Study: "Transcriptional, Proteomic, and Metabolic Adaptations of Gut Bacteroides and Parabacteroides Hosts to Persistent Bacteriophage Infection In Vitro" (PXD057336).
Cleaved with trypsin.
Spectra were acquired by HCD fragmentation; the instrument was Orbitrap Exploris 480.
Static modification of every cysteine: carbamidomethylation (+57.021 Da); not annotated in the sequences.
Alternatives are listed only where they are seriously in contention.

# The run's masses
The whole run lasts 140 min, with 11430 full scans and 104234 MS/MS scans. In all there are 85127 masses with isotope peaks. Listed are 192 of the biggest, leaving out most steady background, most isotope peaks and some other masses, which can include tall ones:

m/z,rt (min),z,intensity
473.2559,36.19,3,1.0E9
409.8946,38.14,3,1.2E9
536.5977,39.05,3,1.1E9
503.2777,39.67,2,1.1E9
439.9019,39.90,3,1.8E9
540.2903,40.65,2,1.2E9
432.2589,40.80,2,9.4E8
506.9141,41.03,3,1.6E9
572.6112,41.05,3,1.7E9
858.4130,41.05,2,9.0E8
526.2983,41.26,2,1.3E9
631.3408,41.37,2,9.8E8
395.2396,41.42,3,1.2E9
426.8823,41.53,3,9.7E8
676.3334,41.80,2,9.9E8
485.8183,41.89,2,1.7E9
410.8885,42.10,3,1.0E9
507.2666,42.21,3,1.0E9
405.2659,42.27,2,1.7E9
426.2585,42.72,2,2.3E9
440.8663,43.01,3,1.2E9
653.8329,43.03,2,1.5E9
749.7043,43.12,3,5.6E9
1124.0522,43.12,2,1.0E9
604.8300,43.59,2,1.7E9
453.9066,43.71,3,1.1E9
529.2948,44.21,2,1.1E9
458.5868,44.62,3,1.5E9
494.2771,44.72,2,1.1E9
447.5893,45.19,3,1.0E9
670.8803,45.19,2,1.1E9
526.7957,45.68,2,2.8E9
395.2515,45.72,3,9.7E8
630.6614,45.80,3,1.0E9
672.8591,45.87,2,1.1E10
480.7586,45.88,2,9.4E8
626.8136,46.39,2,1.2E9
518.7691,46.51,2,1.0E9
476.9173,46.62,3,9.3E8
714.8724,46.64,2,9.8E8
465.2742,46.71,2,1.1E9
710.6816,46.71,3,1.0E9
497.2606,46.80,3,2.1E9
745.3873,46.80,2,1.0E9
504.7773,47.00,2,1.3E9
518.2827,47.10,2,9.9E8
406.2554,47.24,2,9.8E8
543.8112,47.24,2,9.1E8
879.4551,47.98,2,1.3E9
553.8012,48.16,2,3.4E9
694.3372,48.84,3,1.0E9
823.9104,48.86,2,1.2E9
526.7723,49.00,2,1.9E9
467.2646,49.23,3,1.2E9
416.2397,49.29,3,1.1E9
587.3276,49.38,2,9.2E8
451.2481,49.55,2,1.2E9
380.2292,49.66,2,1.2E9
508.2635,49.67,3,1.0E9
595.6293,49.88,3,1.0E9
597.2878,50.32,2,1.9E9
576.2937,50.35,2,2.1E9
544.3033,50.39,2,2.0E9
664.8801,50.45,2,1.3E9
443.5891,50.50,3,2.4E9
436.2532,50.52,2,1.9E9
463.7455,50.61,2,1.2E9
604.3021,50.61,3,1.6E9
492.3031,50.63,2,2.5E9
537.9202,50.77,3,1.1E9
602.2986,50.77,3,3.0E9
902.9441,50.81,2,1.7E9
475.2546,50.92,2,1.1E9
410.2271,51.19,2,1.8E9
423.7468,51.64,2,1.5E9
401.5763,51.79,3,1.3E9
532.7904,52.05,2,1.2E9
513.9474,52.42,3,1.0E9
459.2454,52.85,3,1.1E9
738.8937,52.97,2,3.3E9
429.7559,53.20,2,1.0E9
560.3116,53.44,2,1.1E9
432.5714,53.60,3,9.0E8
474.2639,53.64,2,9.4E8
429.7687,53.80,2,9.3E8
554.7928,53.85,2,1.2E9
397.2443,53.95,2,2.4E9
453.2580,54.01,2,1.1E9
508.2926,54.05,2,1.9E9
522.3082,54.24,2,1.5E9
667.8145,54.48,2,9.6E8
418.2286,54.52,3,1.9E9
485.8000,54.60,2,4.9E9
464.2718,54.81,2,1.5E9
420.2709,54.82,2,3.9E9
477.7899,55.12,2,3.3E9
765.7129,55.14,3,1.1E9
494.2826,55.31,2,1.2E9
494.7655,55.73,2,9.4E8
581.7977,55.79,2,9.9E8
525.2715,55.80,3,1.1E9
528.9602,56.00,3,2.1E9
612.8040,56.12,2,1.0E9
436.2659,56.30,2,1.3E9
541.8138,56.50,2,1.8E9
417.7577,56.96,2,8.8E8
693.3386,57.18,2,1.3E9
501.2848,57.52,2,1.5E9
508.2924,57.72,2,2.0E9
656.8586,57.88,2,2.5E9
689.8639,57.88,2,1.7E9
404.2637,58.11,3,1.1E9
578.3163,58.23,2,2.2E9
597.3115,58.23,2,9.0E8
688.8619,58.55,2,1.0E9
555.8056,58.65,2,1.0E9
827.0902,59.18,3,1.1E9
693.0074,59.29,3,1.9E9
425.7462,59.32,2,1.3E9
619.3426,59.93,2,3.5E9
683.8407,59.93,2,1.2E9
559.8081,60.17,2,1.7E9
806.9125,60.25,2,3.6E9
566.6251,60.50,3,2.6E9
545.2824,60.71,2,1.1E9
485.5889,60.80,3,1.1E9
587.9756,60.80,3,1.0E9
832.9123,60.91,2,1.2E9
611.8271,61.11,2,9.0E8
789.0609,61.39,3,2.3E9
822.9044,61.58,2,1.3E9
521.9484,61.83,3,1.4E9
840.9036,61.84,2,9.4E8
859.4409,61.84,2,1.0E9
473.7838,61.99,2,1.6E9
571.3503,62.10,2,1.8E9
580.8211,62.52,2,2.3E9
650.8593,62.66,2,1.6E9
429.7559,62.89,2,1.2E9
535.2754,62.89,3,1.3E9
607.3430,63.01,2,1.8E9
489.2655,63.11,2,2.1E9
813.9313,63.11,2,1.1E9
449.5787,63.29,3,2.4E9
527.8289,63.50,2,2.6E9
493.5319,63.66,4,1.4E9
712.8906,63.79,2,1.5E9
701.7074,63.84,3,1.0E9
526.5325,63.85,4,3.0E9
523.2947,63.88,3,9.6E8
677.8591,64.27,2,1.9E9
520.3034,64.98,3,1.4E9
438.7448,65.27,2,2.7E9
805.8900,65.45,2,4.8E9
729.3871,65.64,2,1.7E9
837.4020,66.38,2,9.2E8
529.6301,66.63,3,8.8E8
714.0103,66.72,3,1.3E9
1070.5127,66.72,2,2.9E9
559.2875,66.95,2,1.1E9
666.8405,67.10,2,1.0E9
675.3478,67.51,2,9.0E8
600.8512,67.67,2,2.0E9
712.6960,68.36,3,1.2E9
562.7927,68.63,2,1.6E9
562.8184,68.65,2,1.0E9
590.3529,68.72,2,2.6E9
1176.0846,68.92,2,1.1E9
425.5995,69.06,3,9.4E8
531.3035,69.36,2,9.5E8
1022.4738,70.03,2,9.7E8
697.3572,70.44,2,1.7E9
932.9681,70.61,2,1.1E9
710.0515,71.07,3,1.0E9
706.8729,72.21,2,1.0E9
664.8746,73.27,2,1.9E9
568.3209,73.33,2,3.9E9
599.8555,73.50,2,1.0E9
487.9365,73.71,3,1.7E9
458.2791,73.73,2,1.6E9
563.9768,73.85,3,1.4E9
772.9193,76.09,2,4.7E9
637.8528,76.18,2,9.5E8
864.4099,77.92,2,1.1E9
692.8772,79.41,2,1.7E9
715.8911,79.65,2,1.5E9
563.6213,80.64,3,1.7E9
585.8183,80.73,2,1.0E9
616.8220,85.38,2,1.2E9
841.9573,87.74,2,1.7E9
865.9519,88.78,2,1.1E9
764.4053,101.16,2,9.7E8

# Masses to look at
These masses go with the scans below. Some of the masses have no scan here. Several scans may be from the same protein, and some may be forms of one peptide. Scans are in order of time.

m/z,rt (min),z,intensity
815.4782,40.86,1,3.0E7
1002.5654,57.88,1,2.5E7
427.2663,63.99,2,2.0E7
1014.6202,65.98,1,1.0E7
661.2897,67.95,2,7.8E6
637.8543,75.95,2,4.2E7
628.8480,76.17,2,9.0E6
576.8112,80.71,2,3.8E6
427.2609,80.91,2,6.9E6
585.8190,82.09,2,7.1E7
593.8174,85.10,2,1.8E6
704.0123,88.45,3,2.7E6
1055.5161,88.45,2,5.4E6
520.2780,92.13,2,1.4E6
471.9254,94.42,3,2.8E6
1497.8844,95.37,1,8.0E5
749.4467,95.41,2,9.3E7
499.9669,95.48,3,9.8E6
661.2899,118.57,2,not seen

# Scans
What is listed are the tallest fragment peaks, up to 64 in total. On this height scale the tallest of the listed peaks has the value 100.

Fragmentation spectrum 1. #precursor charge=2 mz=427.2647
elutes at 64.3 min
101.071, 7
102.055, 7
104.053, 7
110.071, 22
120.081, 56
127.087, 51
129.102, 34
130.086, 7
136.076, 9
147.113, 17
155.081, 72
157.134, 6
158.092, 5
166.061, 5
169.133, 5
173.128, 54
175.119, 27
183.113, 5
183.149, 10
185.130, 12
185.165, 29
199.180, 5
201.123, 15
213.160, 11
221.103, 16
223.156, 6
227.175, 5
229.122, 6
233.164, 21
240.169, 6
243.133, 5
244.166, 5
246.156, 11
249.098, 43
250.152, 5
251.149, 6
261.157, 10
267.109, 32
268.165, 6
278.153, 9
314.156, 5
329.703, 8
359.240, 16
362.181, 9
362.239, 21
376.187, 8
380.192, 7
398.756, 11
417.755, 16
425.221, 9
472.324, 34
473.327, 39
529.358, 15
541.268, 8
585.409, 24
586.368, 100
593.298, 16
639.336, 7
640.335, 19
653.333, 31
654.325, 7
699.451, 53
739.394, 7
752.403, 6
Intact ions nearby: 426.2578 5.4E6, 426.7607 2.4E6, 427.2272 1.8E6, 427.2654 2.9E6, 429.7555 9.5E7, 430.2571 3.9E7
Peak labels: y1 175.12; y2 246.16; y3 359.24; y4 472.32; y6 586.37; y7 699.45; y8 2+ 398.76; b2 155.08; b3 268.17; y1-NH3 158.09; b3-H2O 250.15; a2 127.09; a3 240.17
Assignment: GPLGGLLAR
Conf.: confident, 99%

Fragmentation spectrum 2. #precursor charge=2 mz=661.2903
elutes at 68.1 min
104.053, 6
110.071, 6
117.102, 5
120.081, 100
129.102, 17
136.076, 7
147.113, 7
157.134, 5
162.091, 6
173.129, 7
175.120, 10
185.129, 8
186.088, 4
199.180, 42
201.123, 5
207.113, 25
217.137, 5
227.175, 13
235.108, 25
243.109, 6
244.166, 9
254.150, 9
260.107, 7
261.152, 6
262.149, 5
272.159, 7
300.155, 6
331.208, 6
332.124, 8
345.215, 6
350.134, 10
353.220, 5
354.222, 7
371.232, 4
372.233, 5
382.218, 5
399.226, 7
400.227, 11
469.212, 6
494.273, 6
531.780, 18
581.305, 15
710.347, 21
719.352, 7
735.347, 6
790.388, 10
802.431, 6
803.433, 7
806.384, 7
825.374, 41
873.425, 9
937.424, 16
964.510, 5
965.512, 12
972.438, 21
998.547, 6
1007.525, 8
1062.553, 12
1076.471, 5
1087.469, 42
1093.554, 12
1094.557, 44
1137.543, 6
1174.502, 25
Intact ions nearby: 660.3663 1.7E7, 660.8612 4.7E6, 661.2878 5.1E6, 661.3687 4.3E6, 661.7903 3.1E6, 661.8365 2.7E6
Peak labels: y1 175.12; y3 331.21; y4 494.27; y5 581.31; y6 710.35; y7 825.37; y8 972.44; y9 1087.47; y10 1174.50; b2 235.11; b3 350.13; b3-H2O 332.12; a2 207.11; imm(F) 120.08; imm(Y) 136.08
Assignment: FSDFDESYGVR
Conf.: confident, 99%
Probable co-eluting peptide: IASIMAGEGM(+15.99)LGR, charge 2, m/z 661.33; its peaks: b2 185.13; b3 272.16; y7 735.35; y8 806.38; y9 937.42; y11 1137.54

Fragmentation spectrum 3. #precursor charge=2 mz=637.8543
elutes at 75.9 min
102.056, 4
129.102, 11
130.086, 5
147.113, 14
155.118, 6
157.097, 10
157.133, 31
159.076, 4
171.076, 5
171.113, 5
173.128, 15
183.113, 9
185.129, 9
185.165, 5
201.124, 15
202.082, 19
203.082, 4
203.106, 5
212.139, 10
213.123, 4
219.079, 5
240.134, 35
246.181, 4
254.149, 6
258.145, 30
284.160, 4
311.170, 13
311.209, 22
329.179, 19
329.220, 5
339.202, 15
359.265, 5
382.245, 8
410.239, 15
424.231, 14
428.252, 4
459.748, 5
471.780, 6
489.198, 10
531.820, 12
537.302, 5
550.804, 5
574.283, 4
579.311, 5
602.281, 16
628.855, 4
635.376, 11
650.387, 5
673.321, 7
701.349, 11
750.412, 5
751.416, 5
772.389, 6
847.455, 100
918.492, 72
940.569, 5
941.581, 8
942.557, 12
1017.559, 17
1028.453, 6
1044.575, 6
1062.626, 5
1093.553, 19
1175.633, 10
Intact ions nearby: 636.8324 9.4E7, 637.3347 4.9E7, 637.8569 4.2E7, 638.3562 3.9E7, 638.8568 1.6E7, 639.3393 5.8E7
Peak labels: y1 147.11; y2 246.18; y3 359.27; y5 635.38; y7 847.46; y7 2+ 424.23; y8 918.49; y8 2+ 459.75; y9 1017.56; y11 1175.63; b2 157.10; b3 258.15; b5 428.25; y1-NH3 130.09; y10-H2O 2+ 550.80; y11-H2O 2+ 579.31; b3-H2O 240.13; b4-H2O 339.20; b5-H2O 410.24; a2 129.10; int. GT 159.08; int. VA 171.11; int. TV-CO 173.13; int. TV-H2O 183.11; int. TV 201.12; int. PDFE 489.20; int. PDFEL 602.28; int. PDFELV 701.35; imm(E) 102.06
Assignment: VGTVAPDFELVK
Conf.: confident, 99%

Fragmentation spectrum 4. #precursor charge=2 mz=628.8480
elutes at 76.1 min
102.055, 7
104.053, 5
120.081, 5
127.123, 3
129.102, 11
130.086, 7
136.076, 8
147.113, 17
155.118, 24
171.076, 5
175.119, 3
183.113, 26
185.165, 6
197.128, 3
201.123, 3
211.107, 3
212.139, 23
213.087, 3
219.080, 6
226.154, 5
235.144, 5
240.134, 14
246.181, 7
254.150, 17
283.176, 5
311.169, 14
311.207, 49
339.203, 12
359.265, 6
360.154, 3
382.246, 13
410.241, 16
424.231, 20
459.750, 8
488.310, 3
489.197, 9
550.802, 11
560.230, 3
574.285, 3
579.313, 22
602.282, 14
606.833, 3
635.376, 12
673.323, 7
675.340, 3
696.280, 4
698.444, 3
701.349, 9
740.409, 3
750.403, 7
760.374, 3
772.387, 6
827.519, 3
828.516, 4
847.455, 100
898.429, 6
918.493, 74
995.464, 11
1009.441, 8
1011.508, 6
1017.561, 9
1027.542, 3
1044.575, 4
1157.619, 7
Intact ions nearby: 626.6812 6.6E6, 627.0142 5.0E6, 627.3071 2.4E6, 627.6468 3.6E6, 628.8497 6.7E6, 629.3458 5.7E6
Against scan 3, this peptide measures about 18.01 Da lighter. Shared peaks include scan 3's y2, y3, y5, y7, y7 2+, y8, y8 2+ and y9. Moved by the same mass: scan 3's b3 to 240.13, b5 to 410.24, y11 to 1157.62.
Peak labels: y1 147.11; y2 246.18; y3 359.27; y4 488.31; y5 635.38; y6 750.40; y7 847.46; y7 2+ 424.23; y8 918.49; y8 2+ 459.75; y9 1017.56; y10 2+ 550.80; y11 1157.62; y11 2+ 579.31; b3 240.13; b4 339.20; b5 410.24; b9 898.43; b10 1011.51; y1-NH3 130.09; a2 129.10; a3 212.14; a4 311.21; a5 382.25; int. T(-18.01)V-CO 155.12; int. T(-18.01)V 183.11; int. PD 213.09; int. T(-18.01)VA 254.15; int. GT(-18.01)VA 311.17; int. PDF 360.15; int. PDFE 489.20; int. PDFEL 602.28; int. PDFELV 701.35; imm(E) 102.06; imm(F) 120.08
Assignment: VGT(-18.01)VAPDFELVK
Conf.: probable, 90%

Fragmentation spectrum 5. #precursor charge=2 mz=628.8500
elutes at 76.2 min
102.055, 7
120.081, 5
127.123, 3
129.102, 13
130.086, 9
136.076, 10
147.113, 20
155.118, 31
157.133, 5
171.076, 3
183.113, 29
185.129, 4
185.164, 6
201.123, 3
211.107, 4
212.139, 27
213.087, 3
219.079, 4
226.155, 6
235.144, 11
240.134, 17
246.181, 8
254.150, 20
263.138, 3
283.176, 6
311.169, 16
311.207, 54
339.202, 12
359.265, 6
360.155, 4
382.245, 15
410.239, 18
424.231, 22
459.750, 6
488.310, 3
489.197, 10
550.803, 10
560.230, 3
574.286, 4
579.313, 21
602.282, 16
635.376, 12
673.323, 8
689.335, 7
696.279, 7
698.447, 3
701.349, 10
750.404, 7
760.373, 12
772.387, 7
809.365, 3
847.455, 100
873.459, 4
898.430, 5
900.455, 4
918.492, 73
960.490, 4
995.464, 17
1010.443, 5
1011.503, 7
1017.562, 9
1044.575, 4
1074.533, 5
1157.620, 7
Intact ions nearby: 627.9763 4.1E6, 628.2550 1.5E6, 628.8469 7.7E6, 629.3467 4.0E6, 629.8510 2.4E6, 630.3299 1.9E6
The same precursor as scan 4 and at about the same time. The peaks in common include that scan's y7, y7 2+, y8, y8 2+, y9, y10 2+, y11 and y11 2+.
Peak labels: y1 147.11; y2 246.18; y3 359.27; y4 488.31; y5 635.38; y6 750.40; y7 847.46; y7 2+ 424.23; y8 918.49; y8 2+ 459.75; y9 1017.56; y10 2+ 550.80; y11 1157.62; y11 2+ 579.31; b3 240.13; b4 339.20; b5 410.24; b9 898.43; y1-NH3 130.09; a2 129.10; a3 212.14; a4 311.21; a5 382.25; int. T(-18.01)V-CO 155.12; int. T(-18.01)V 183.11; int. PD 213.09; int. T(-18.01)VA 254.15; int. GT(-18.01)VA 311.17; int. PDF 360.16; int. PDFE 489.20; int. PDFEL 602.28; int. PDFELV 701.35; imm(E) 102.06; imm(F) 120.08
Assignment: VGT(-18.01)VAPDFELVK
Conf.: probable, 90%

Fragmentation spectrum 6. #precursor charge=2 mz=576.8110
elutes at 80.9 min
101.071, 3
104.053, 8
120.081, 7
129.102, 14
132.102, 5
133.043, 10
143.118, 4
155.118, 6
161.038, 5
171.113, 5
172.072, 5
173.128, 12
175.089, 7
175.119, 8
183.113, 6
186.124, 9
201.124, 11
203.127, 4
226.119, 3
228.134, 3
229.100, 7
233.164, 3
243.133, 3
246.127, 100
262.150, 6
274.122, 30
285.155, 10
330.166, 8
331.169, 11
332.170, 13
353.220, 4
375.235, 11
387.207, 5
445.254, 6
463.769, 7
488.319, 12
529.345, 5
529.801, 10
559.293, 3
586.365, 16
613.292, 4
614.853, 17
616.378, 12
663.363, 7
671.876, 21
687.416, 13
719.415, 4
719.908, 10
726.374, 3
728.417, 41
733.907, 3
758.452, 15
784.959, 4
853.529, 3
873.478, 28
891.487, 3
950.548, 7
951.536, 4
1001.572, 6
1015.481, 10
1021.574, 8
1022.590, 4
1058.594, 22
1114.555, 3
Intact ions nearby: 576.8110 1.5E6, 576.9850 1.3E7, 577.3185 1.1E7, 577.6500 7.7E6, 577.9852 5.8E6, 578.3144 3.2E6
Peak labels: y1 175.12; y5 529.35; y6 586.37; y9 853.53; y10 950.55; y11 1021.57; a2 175.09; imm(M) 104.05
Assignment: MAD(-18.01)GPLGGLLAR
Conf.: possible, 40%

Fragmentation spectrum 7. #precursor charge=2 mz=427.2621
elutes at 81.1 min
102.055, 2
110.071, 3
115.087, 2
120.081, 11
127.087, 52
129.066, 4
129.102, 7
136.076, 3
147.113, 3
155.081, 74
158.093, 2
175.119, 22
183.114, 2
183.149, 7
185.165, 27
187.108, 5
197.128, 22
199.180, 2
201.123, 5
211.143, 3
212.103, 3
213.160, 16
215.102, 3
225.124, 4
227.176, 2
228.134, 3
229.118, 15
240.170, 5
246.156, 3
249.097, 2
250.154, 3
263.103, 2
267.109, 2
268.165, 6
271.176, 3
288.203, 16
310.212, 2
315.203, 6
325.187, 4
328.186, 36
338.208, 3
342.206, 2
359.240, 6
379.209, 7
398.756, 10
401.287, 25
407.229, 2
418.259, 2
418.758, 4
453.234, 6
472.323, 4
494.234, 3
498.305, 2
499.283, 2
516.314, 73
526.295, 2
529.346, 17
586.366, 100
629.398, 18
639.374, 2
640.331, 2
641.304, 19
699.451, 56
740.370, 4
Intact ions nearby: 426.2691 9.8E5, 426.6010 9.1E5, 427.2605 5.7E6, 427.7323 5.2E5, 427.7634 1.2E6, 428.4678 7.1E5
The same precursor as scan 1, but 17 min later. Shared peaks include that scan's b3, y1, y2, y3, y4, y6, y7 and y8 2+.
Peak labels: y1 175.12; y2 246.16; y3 359.24; y4 472.32; y5 529.35; y6 586.37; y7 699.45; y8 2+ 398.76; b2 155.08; b3 268.17; b4 325.19; y1-NH3 158.09; b3-H2O 250.15; a2 127.09; a3 240.17; p-H2O 2+ 418.26; p-NH3 2+ 418.76; int. PL-CO 183.15; int. LL-CO 199.18; int. PL 211.14; int. LL 227.18; int. LGG 228.13
Assignment: GPLGGLLAR
Conf.: probable, 90%

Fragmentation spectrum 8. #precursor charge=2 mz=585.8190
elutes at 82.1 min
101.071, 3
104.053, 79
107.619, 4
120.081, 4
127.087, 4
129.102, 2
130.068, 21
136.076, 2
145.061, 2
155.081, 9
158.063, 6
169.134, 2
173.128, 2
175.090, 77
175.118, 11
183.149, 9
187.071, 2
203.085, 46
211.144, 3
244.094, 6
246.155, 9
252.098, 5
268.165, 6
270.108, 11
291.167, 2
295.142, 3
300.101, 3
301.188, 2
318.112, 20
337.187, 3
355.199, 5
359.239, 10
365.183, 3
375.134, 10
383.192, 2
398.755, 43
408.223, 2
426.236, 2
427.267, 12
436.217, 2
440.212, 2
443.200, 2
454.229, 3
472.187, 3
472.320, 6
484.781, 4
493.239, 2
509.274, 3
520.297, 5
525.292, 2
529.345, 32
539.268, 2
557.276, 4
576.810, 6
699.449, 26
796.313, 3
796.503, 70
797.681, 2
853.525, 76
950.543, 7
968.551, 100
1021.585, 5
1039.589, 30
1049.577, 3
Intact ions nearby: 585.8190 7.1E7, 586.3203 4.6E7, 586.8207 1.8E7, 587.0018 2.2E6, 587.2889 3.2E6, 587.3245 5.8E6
Compared with scan 1, the neutral mass is about 317.11 Da heavier. The peaks in common include scan 1's y1, y2, y3, y4, y7 and y8 2+. Moved by the same mass: scan 1's b2 to 472.19 (b5 here).
Peak labels: y1 175.12; y2 246.16; y3 359.24; y4 472.32; y5 529.35; y7 699.45; y8 796.50; y8 2+ 398.76; y9 853.53; y9 2+ 427.27; y10 968.55; y10 2+ 484.78; y11 1039.59; y11 2+ 520.30; b2 203.09; b3 318.11; b4 375.13; b5 472.19; y10-H2O 950.54; y11-H2O 1021.59; b3-H2O 300.10; a2 175.09; p-H2O 2+ 576.81; int. GP-CO 127.09; int. GP 155.08; int. PL-CO 183.15; int. AD 187.07; int. PL 211.14; int. ADG 244.09; int. GPL 268.17; int. DGP 270.11; int. DGPL 383.19; imm(M) 104.05
Assignment: MADGPLGGLLAR
Conf.: confident, 99%

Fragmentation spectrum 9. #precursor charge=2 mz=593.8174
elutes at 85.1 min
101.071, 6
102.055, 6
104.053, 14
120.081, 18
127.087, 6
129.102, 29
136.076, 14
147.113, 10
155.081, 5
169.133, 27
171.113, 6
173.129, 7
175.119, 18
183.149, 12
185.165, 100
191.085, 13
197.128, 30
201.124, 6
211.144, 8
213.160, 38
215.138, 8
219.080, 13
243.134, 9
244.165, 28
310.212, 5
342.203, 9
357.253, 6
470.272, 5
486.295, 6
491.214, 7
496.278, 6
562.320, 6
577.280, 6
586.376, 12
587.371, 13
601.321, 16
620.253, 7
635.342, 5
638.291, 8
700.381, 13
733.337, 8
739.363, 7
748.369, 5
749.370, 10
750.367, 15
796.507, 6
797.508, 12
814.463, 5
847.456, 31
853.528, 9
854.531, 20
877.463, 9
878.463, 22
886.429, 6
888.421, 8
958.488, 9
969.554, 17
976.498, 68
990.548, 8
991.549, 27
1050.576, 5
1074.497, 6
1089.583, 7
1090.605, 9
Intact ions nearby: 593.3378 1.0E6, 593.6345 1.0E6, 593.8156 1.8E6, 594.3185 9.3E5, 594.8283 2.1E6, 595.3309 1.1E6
Compared with scan 8, this peptide measures about 16.00 Da heavier. The peaks in common include that scan's y1, y8 and y9. Moved by the same mass: scan 8's b2 to 219.08.
Peak labels: y1 175.12; y6 586.38; y8 796.51; y9 853.53; b2 219.08; b2-CH4SO 155.08; a2 191.09; imm(M) 104.05
Assignment: M(+15.99)ADGPLGGLLAR
Conf.: probable, 90%

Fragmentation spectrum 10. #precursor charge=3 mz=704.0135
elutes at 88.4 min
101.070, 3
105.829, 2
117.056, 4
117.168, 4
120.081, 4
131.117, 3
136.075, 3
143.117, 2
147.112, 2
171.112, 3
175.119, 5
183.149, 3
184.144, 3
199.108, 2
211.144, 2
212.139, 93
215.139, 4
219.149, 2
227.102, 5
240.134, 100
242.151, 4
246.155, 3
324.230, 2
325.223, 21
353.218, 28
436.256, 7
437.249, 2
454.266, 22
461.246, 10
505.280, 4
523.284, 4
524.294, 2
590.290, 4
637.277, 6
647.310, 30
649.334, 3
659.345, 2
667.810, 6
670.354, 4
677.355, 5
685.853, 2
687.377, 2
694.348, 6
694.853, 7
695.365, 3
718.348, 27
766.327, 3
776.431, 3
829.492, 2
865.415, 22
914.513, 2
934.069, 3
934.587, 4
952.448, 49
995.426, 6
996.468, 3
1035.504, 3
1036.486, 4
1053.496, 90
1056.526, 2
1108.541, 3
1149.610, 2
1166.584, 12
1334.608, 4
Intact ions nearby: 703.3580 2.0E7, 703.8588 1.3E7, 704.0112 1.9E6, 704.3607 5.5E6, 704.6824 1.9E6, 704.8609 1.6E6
Peak labels: y1 147.11; y5 637.28; y6 766.33; y8 995.43; y11 1334.61; y11 2+ 667.81; y16 3+ 647.31; b2 171.11; b6 677.36; b7 776.43; b6-H2O 659.35; a2 143.12; imm(Q) 101.07; imm(Y) 136.08
Assignment: VAYTELVPEITQEPDYDK
Conf.: probable, 90%

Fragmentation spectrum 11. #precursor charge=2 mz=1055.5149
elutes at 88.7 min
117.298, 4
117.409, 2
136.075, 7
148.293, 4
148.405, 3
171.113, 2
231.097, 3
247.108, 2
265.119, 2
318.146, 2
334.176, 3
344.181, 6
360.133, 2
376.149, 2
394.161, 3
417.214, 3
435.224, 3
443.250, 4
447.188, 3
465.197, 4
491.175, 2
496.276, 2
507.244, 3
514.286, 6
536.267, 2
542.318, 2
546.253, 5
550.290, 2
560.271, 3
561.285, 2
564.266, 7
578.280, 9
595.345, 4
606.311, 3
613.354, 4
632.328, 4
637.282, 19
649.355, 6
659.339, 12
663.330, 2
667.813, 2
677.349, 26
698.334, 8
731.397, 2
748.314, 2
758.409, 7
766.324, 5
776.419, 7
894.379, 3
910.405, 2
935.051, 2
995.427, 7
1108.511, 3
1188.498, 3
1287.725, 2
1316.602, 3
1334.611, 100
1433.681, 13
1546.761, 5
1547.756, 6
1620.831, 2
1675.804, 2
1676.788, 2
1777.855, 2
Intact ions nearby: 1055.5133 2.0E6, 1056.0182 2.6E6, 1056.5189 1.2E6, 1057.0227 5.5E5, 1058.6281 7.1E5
The same neutral mass as scan 10, at another charge and at about the same time. Shared peaks include scan 10's b2, b6, b7, y5, y6, y8, y11 and y11 2+.
Peak labels: y5 637.28; y6 766.32; y7 894.38; y8 995.43; y9 1108.51; y11 1334.61; y11 2+ 667.81; y12 1433.68; y13 1546.76; y14 1675.80; b2 171.11; b3 334.18; b4 435.22; b5 564.27; b6 677.35; b7 776.42; y6-H2O 748.31; y11-H2O 1316.60; b4-H2O 417.21; b5-H2O 546.25; b6-H2O 659.34; b7-H2O 758.41; a5 536.27; a6 649.36; int. TE 231.10; int. YT-H2O 247.11; int. YT 265.12; int. TEL 344.18; int. PDY 376.15; int. YTE 394.16; int. TELV 443.25; int. AYTE 465.20; int. PDYD 491.18; int. YTEL 507.24; int. PEITQE 698.33; imm(Y) 136.08; y13 isotope 1547.76
Assignment: VAYTELVPEITQEPDYDK
Conf.: confident, 99%

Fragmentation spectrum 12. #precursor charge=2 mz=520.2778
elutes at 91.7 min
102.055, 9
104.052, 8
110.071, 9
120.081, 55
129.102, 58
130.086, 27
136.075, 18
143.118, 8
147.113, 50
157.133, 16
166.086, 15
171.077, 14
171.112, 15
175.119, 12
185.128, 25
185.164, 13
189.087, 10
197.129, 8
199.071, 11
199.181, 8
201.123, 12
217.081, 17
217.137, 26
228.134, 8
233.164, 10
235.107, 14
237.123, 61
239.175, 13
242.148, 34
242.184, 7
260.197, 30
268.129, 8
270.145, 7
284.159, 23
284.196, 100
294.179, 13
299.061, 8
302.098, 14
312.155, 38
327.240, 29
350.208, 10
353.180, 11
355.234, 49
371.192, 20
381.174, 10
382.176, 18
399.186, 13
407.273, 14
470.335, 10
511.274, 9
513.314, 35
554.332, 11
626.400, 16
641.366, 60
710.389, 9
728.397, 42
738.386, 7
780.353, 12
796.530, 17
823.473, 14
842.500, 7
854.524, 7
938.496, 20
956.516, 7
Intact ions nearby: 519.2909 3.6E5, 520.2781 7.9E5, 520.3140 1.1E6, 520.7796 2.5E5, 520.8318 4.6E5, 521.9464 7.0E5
Peak labels: no ion series assigned
Assignment: no reliable match

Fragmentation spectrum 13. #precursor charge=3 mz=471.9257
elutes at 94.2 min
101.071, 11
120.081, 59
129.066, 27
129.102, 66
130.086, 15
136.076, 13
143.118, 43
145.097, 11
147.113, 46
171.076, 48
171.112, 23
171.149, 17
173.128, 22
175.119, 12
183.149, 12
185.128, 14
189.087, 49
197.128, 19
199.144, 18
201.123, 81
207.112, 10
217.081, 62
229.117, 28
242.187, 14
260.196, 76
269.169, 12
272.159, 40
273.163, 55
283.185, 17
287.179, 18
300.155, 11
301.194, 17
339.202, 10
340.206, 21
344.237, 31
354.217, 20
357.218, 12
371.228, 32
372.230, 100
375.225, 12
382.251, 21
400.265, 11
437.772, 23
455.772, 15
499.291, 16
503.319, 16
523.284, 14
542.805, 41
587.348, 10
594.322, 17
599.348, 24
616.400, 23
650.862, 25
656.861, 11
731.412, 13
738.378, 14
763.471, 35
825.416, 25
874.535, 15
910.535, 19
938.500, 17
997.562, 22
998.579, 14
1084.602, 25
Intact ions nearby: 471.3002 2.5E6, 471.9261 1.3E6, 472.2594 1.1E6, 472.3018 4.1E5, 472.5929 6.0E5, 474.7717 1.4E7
Peak labels: y1 147.11; y2 260.20; y3 375.23; y4 503.32; y5 616.40; y6 763.47; y7 910.54; y7 2+ 455.77; y8 997.56; y8 2+ 499.29; y9 1084.60; y9 2+ 542.81; y10 2+ 599.35; y11 2+ 656.86; b2 217.08; y1-H2O 129.10; y1-NH3 130.09; y2-H2O 242.19; a2 189.09; imm(F) 120.08
Assignment: TDLSSFFLKDLK
Conf.: confident, 99%

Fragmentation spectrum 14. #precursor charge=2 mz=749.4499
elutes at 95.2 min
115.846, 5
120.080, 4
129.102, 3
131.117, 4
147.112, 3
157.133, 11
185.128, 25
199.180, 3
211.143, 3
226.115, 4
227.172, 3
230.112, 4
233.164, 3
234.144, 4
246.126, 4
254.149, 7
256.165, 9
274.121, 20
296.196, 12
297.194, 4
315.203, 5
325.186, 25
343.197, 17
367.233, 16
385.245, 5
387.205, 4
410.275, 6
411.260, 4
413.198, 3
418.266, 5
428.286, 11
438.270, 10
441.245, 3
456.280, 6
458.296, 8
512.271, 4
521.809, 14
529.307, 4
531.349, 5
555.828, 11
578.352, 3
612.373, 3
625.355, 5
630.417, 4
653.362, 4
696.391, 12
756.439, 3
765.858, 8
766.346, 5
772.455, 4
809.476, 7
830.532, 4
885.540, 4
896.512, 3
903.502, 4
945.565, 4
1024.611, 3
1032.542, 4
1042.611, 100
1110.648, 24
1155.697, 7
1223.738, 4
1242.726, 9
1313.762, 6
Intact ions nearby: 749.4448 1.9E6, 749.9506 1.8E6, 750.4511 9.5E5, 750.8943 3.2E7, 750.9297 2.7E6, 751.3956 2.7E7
Peak labels: y1 147.11; y2 234.14; y4 418.27; y5 531.35; y6 630.42; y8 830.53; y9 945.57; y10 1042.61; y10 2+ 521.81; y11 1155.70; y11 2+ 578.35; y12 1242.73; y13 1313.76; b2 185.13; b3 256.17; b4 343.20; b5 456.28; y1-H2O 129.10; b4-H2O 325.19; b5-H2O 438.27; a2 157.13; a4 315.20; a5 428.29; int. LP 211.14; int. AAS 230.11; int. LAIS 385.25; int. PDTVV 512.27; int. PDTVVL 625.36
Assignment: LAASLPDTVVLAISK
Conf.: confident, 99%

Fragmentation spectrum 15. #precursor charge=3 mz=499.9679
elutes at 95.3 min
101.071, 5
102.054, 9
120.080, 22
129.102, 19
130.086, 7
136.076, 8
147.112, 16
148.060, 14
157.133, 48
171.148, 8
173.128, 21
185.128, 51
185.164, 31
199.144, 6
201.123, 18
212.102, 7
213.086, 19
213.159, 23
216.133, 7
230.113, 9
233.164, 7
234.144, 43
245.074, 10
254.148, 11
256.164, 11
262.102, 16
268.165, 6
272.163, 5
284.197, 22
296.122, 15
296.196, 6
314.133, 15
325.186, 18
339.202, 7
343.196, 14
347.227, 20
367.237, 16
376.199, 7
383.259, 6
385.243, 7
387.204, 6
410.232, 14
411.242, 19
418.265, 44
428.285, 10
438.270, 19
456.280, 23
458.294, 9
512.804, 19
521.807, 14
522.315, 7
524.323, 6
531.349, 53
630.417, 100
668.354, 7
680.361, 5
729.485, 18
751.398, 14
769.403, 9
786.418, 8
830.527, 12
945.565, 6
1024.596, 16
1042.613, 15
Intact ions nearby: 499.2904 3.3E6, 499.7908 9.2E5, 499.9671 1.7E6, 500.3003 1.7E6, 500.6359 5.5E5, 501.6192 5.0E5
Same neutral mass as scan 14, in a different charge state and at about the same time. The peaks in common include scan 14's y2, y4, y5, y6, y8, y9, y10 and y10 2+.
Peak labels: y1 147.11; y2 234.14; y3 347.23; y4 418.27; y5 531.35; y6 630.42; y7 729.49; y8 830.53; y9 945.57; y10 1042.61; y10 2+ 521.81; b2 185.13; b3 256.16; b4 343.20; b5 456.28; b7 668.35; b8 769.40; y1-H2O 129.10; y1-NH3 130.09; y2-H2O 216.13; y4-NH3 2+ 201.12; y10-H2O 1024.60; y10-H2O 2+ 512.80; b4-H2O 325.19; b5-H2O 438.27; b8-H2O 751.40; a2 157.13; a5 428.29; int. VV-CO 171.15; int. VL-CO 185.16; int. VV 199.14; int. AAS-H2O 212.10; int. PD 213.09; int. VL 213.16; int. AAS 230.11; int. VLA 284.20; int. PDT-H2O 296.12; int. PDT 314.13; int. LAIS 385.24
Assignment: LAASLPDTVVLAISK
Conf.: confident, 99%

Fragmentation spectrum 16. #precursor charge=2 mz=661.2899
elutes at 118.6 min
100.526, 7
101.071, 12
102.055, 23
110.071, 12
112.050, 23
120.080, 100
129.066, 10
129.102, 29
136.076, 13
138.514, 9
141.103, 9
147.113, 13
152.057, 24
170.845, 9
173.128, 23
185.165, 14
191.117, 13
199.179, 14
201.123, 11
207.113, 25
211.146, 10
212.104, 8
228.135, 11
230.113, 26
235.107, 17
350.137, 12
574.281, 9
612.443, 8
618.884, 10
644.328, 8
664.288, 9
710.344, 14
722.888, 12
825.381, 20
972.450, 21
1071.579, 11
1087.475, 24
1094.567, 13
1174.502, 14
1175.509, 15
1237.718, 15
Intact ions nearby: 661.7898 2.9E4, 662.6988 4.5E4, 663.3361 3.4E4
Same precursor as scan 2, but 50 min later. Recurring here: that scan's b2, b3, y6, y7, y8, y9 and y10.
Peak labels: y6 710.34; y7 825.38; y8 972.45; y9 1087.48; y10 1174.50; b2 235.11; b3 350.14; a2 207.11; imm(E) 102.06; imm(F) 120.08; imm(Y) 136.08; y10 isotope 1175.51
Assignment: FSDFDESYGVR
Conf.: confident, 99%

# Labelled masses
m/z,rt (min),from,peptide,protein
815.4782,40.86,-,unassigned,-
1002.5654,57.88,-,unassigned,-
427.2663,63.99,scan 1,GPLGGLLAR,tpx
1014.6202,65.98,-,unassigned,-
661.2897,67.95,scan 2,FSDFDESYGVR,tpx
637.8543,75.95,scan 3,VGTVAPDFELVK,tpx
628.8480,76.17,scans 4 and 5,VGT(-18.01)VAPDFELVK,tpx
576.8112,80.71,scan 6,MAD(-18.01)GPLGGLLAR (only a guess),"tpx, if the peptide is right"
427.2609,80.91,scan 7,GPLGGLLAR,tpx
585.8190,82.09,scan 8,MADGPLGGLLAR,tpx
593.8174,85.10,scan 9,M(+15.99)ADGPLGGLLAR,tpx
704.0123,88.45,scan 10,VAYTELVPEITQEPDYDK,tpx
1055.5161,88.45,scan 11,VAYTELVPEITQEPDYDK,tpx
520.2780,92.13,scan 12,unassigned,-
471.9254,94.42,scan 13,TDLSSFFLKDLK,tpx
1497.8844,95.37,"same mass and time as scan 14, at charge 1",LAASLPDTVVLAISK,tpx
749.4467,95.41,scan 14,LAASLPDTVVLAISK,tpx
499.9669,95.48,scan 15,LAASLPDTVVLAISK,tpx
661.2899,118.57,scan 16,FSDFDESYGVR,tpx

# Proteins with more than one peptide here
- Scans 1, 2, 3, 4, 5, 7, 8, 9, 10, 11, 13, 14, 15 and 16: 7 peptides of Thiol peroxidase (tpx, A0A412XU27, Bacteroides intestinalis). These scans cover residues 20-43, 70-84, 110-132 and 143-160 of its 166 residues. Scan 6 may belong here too.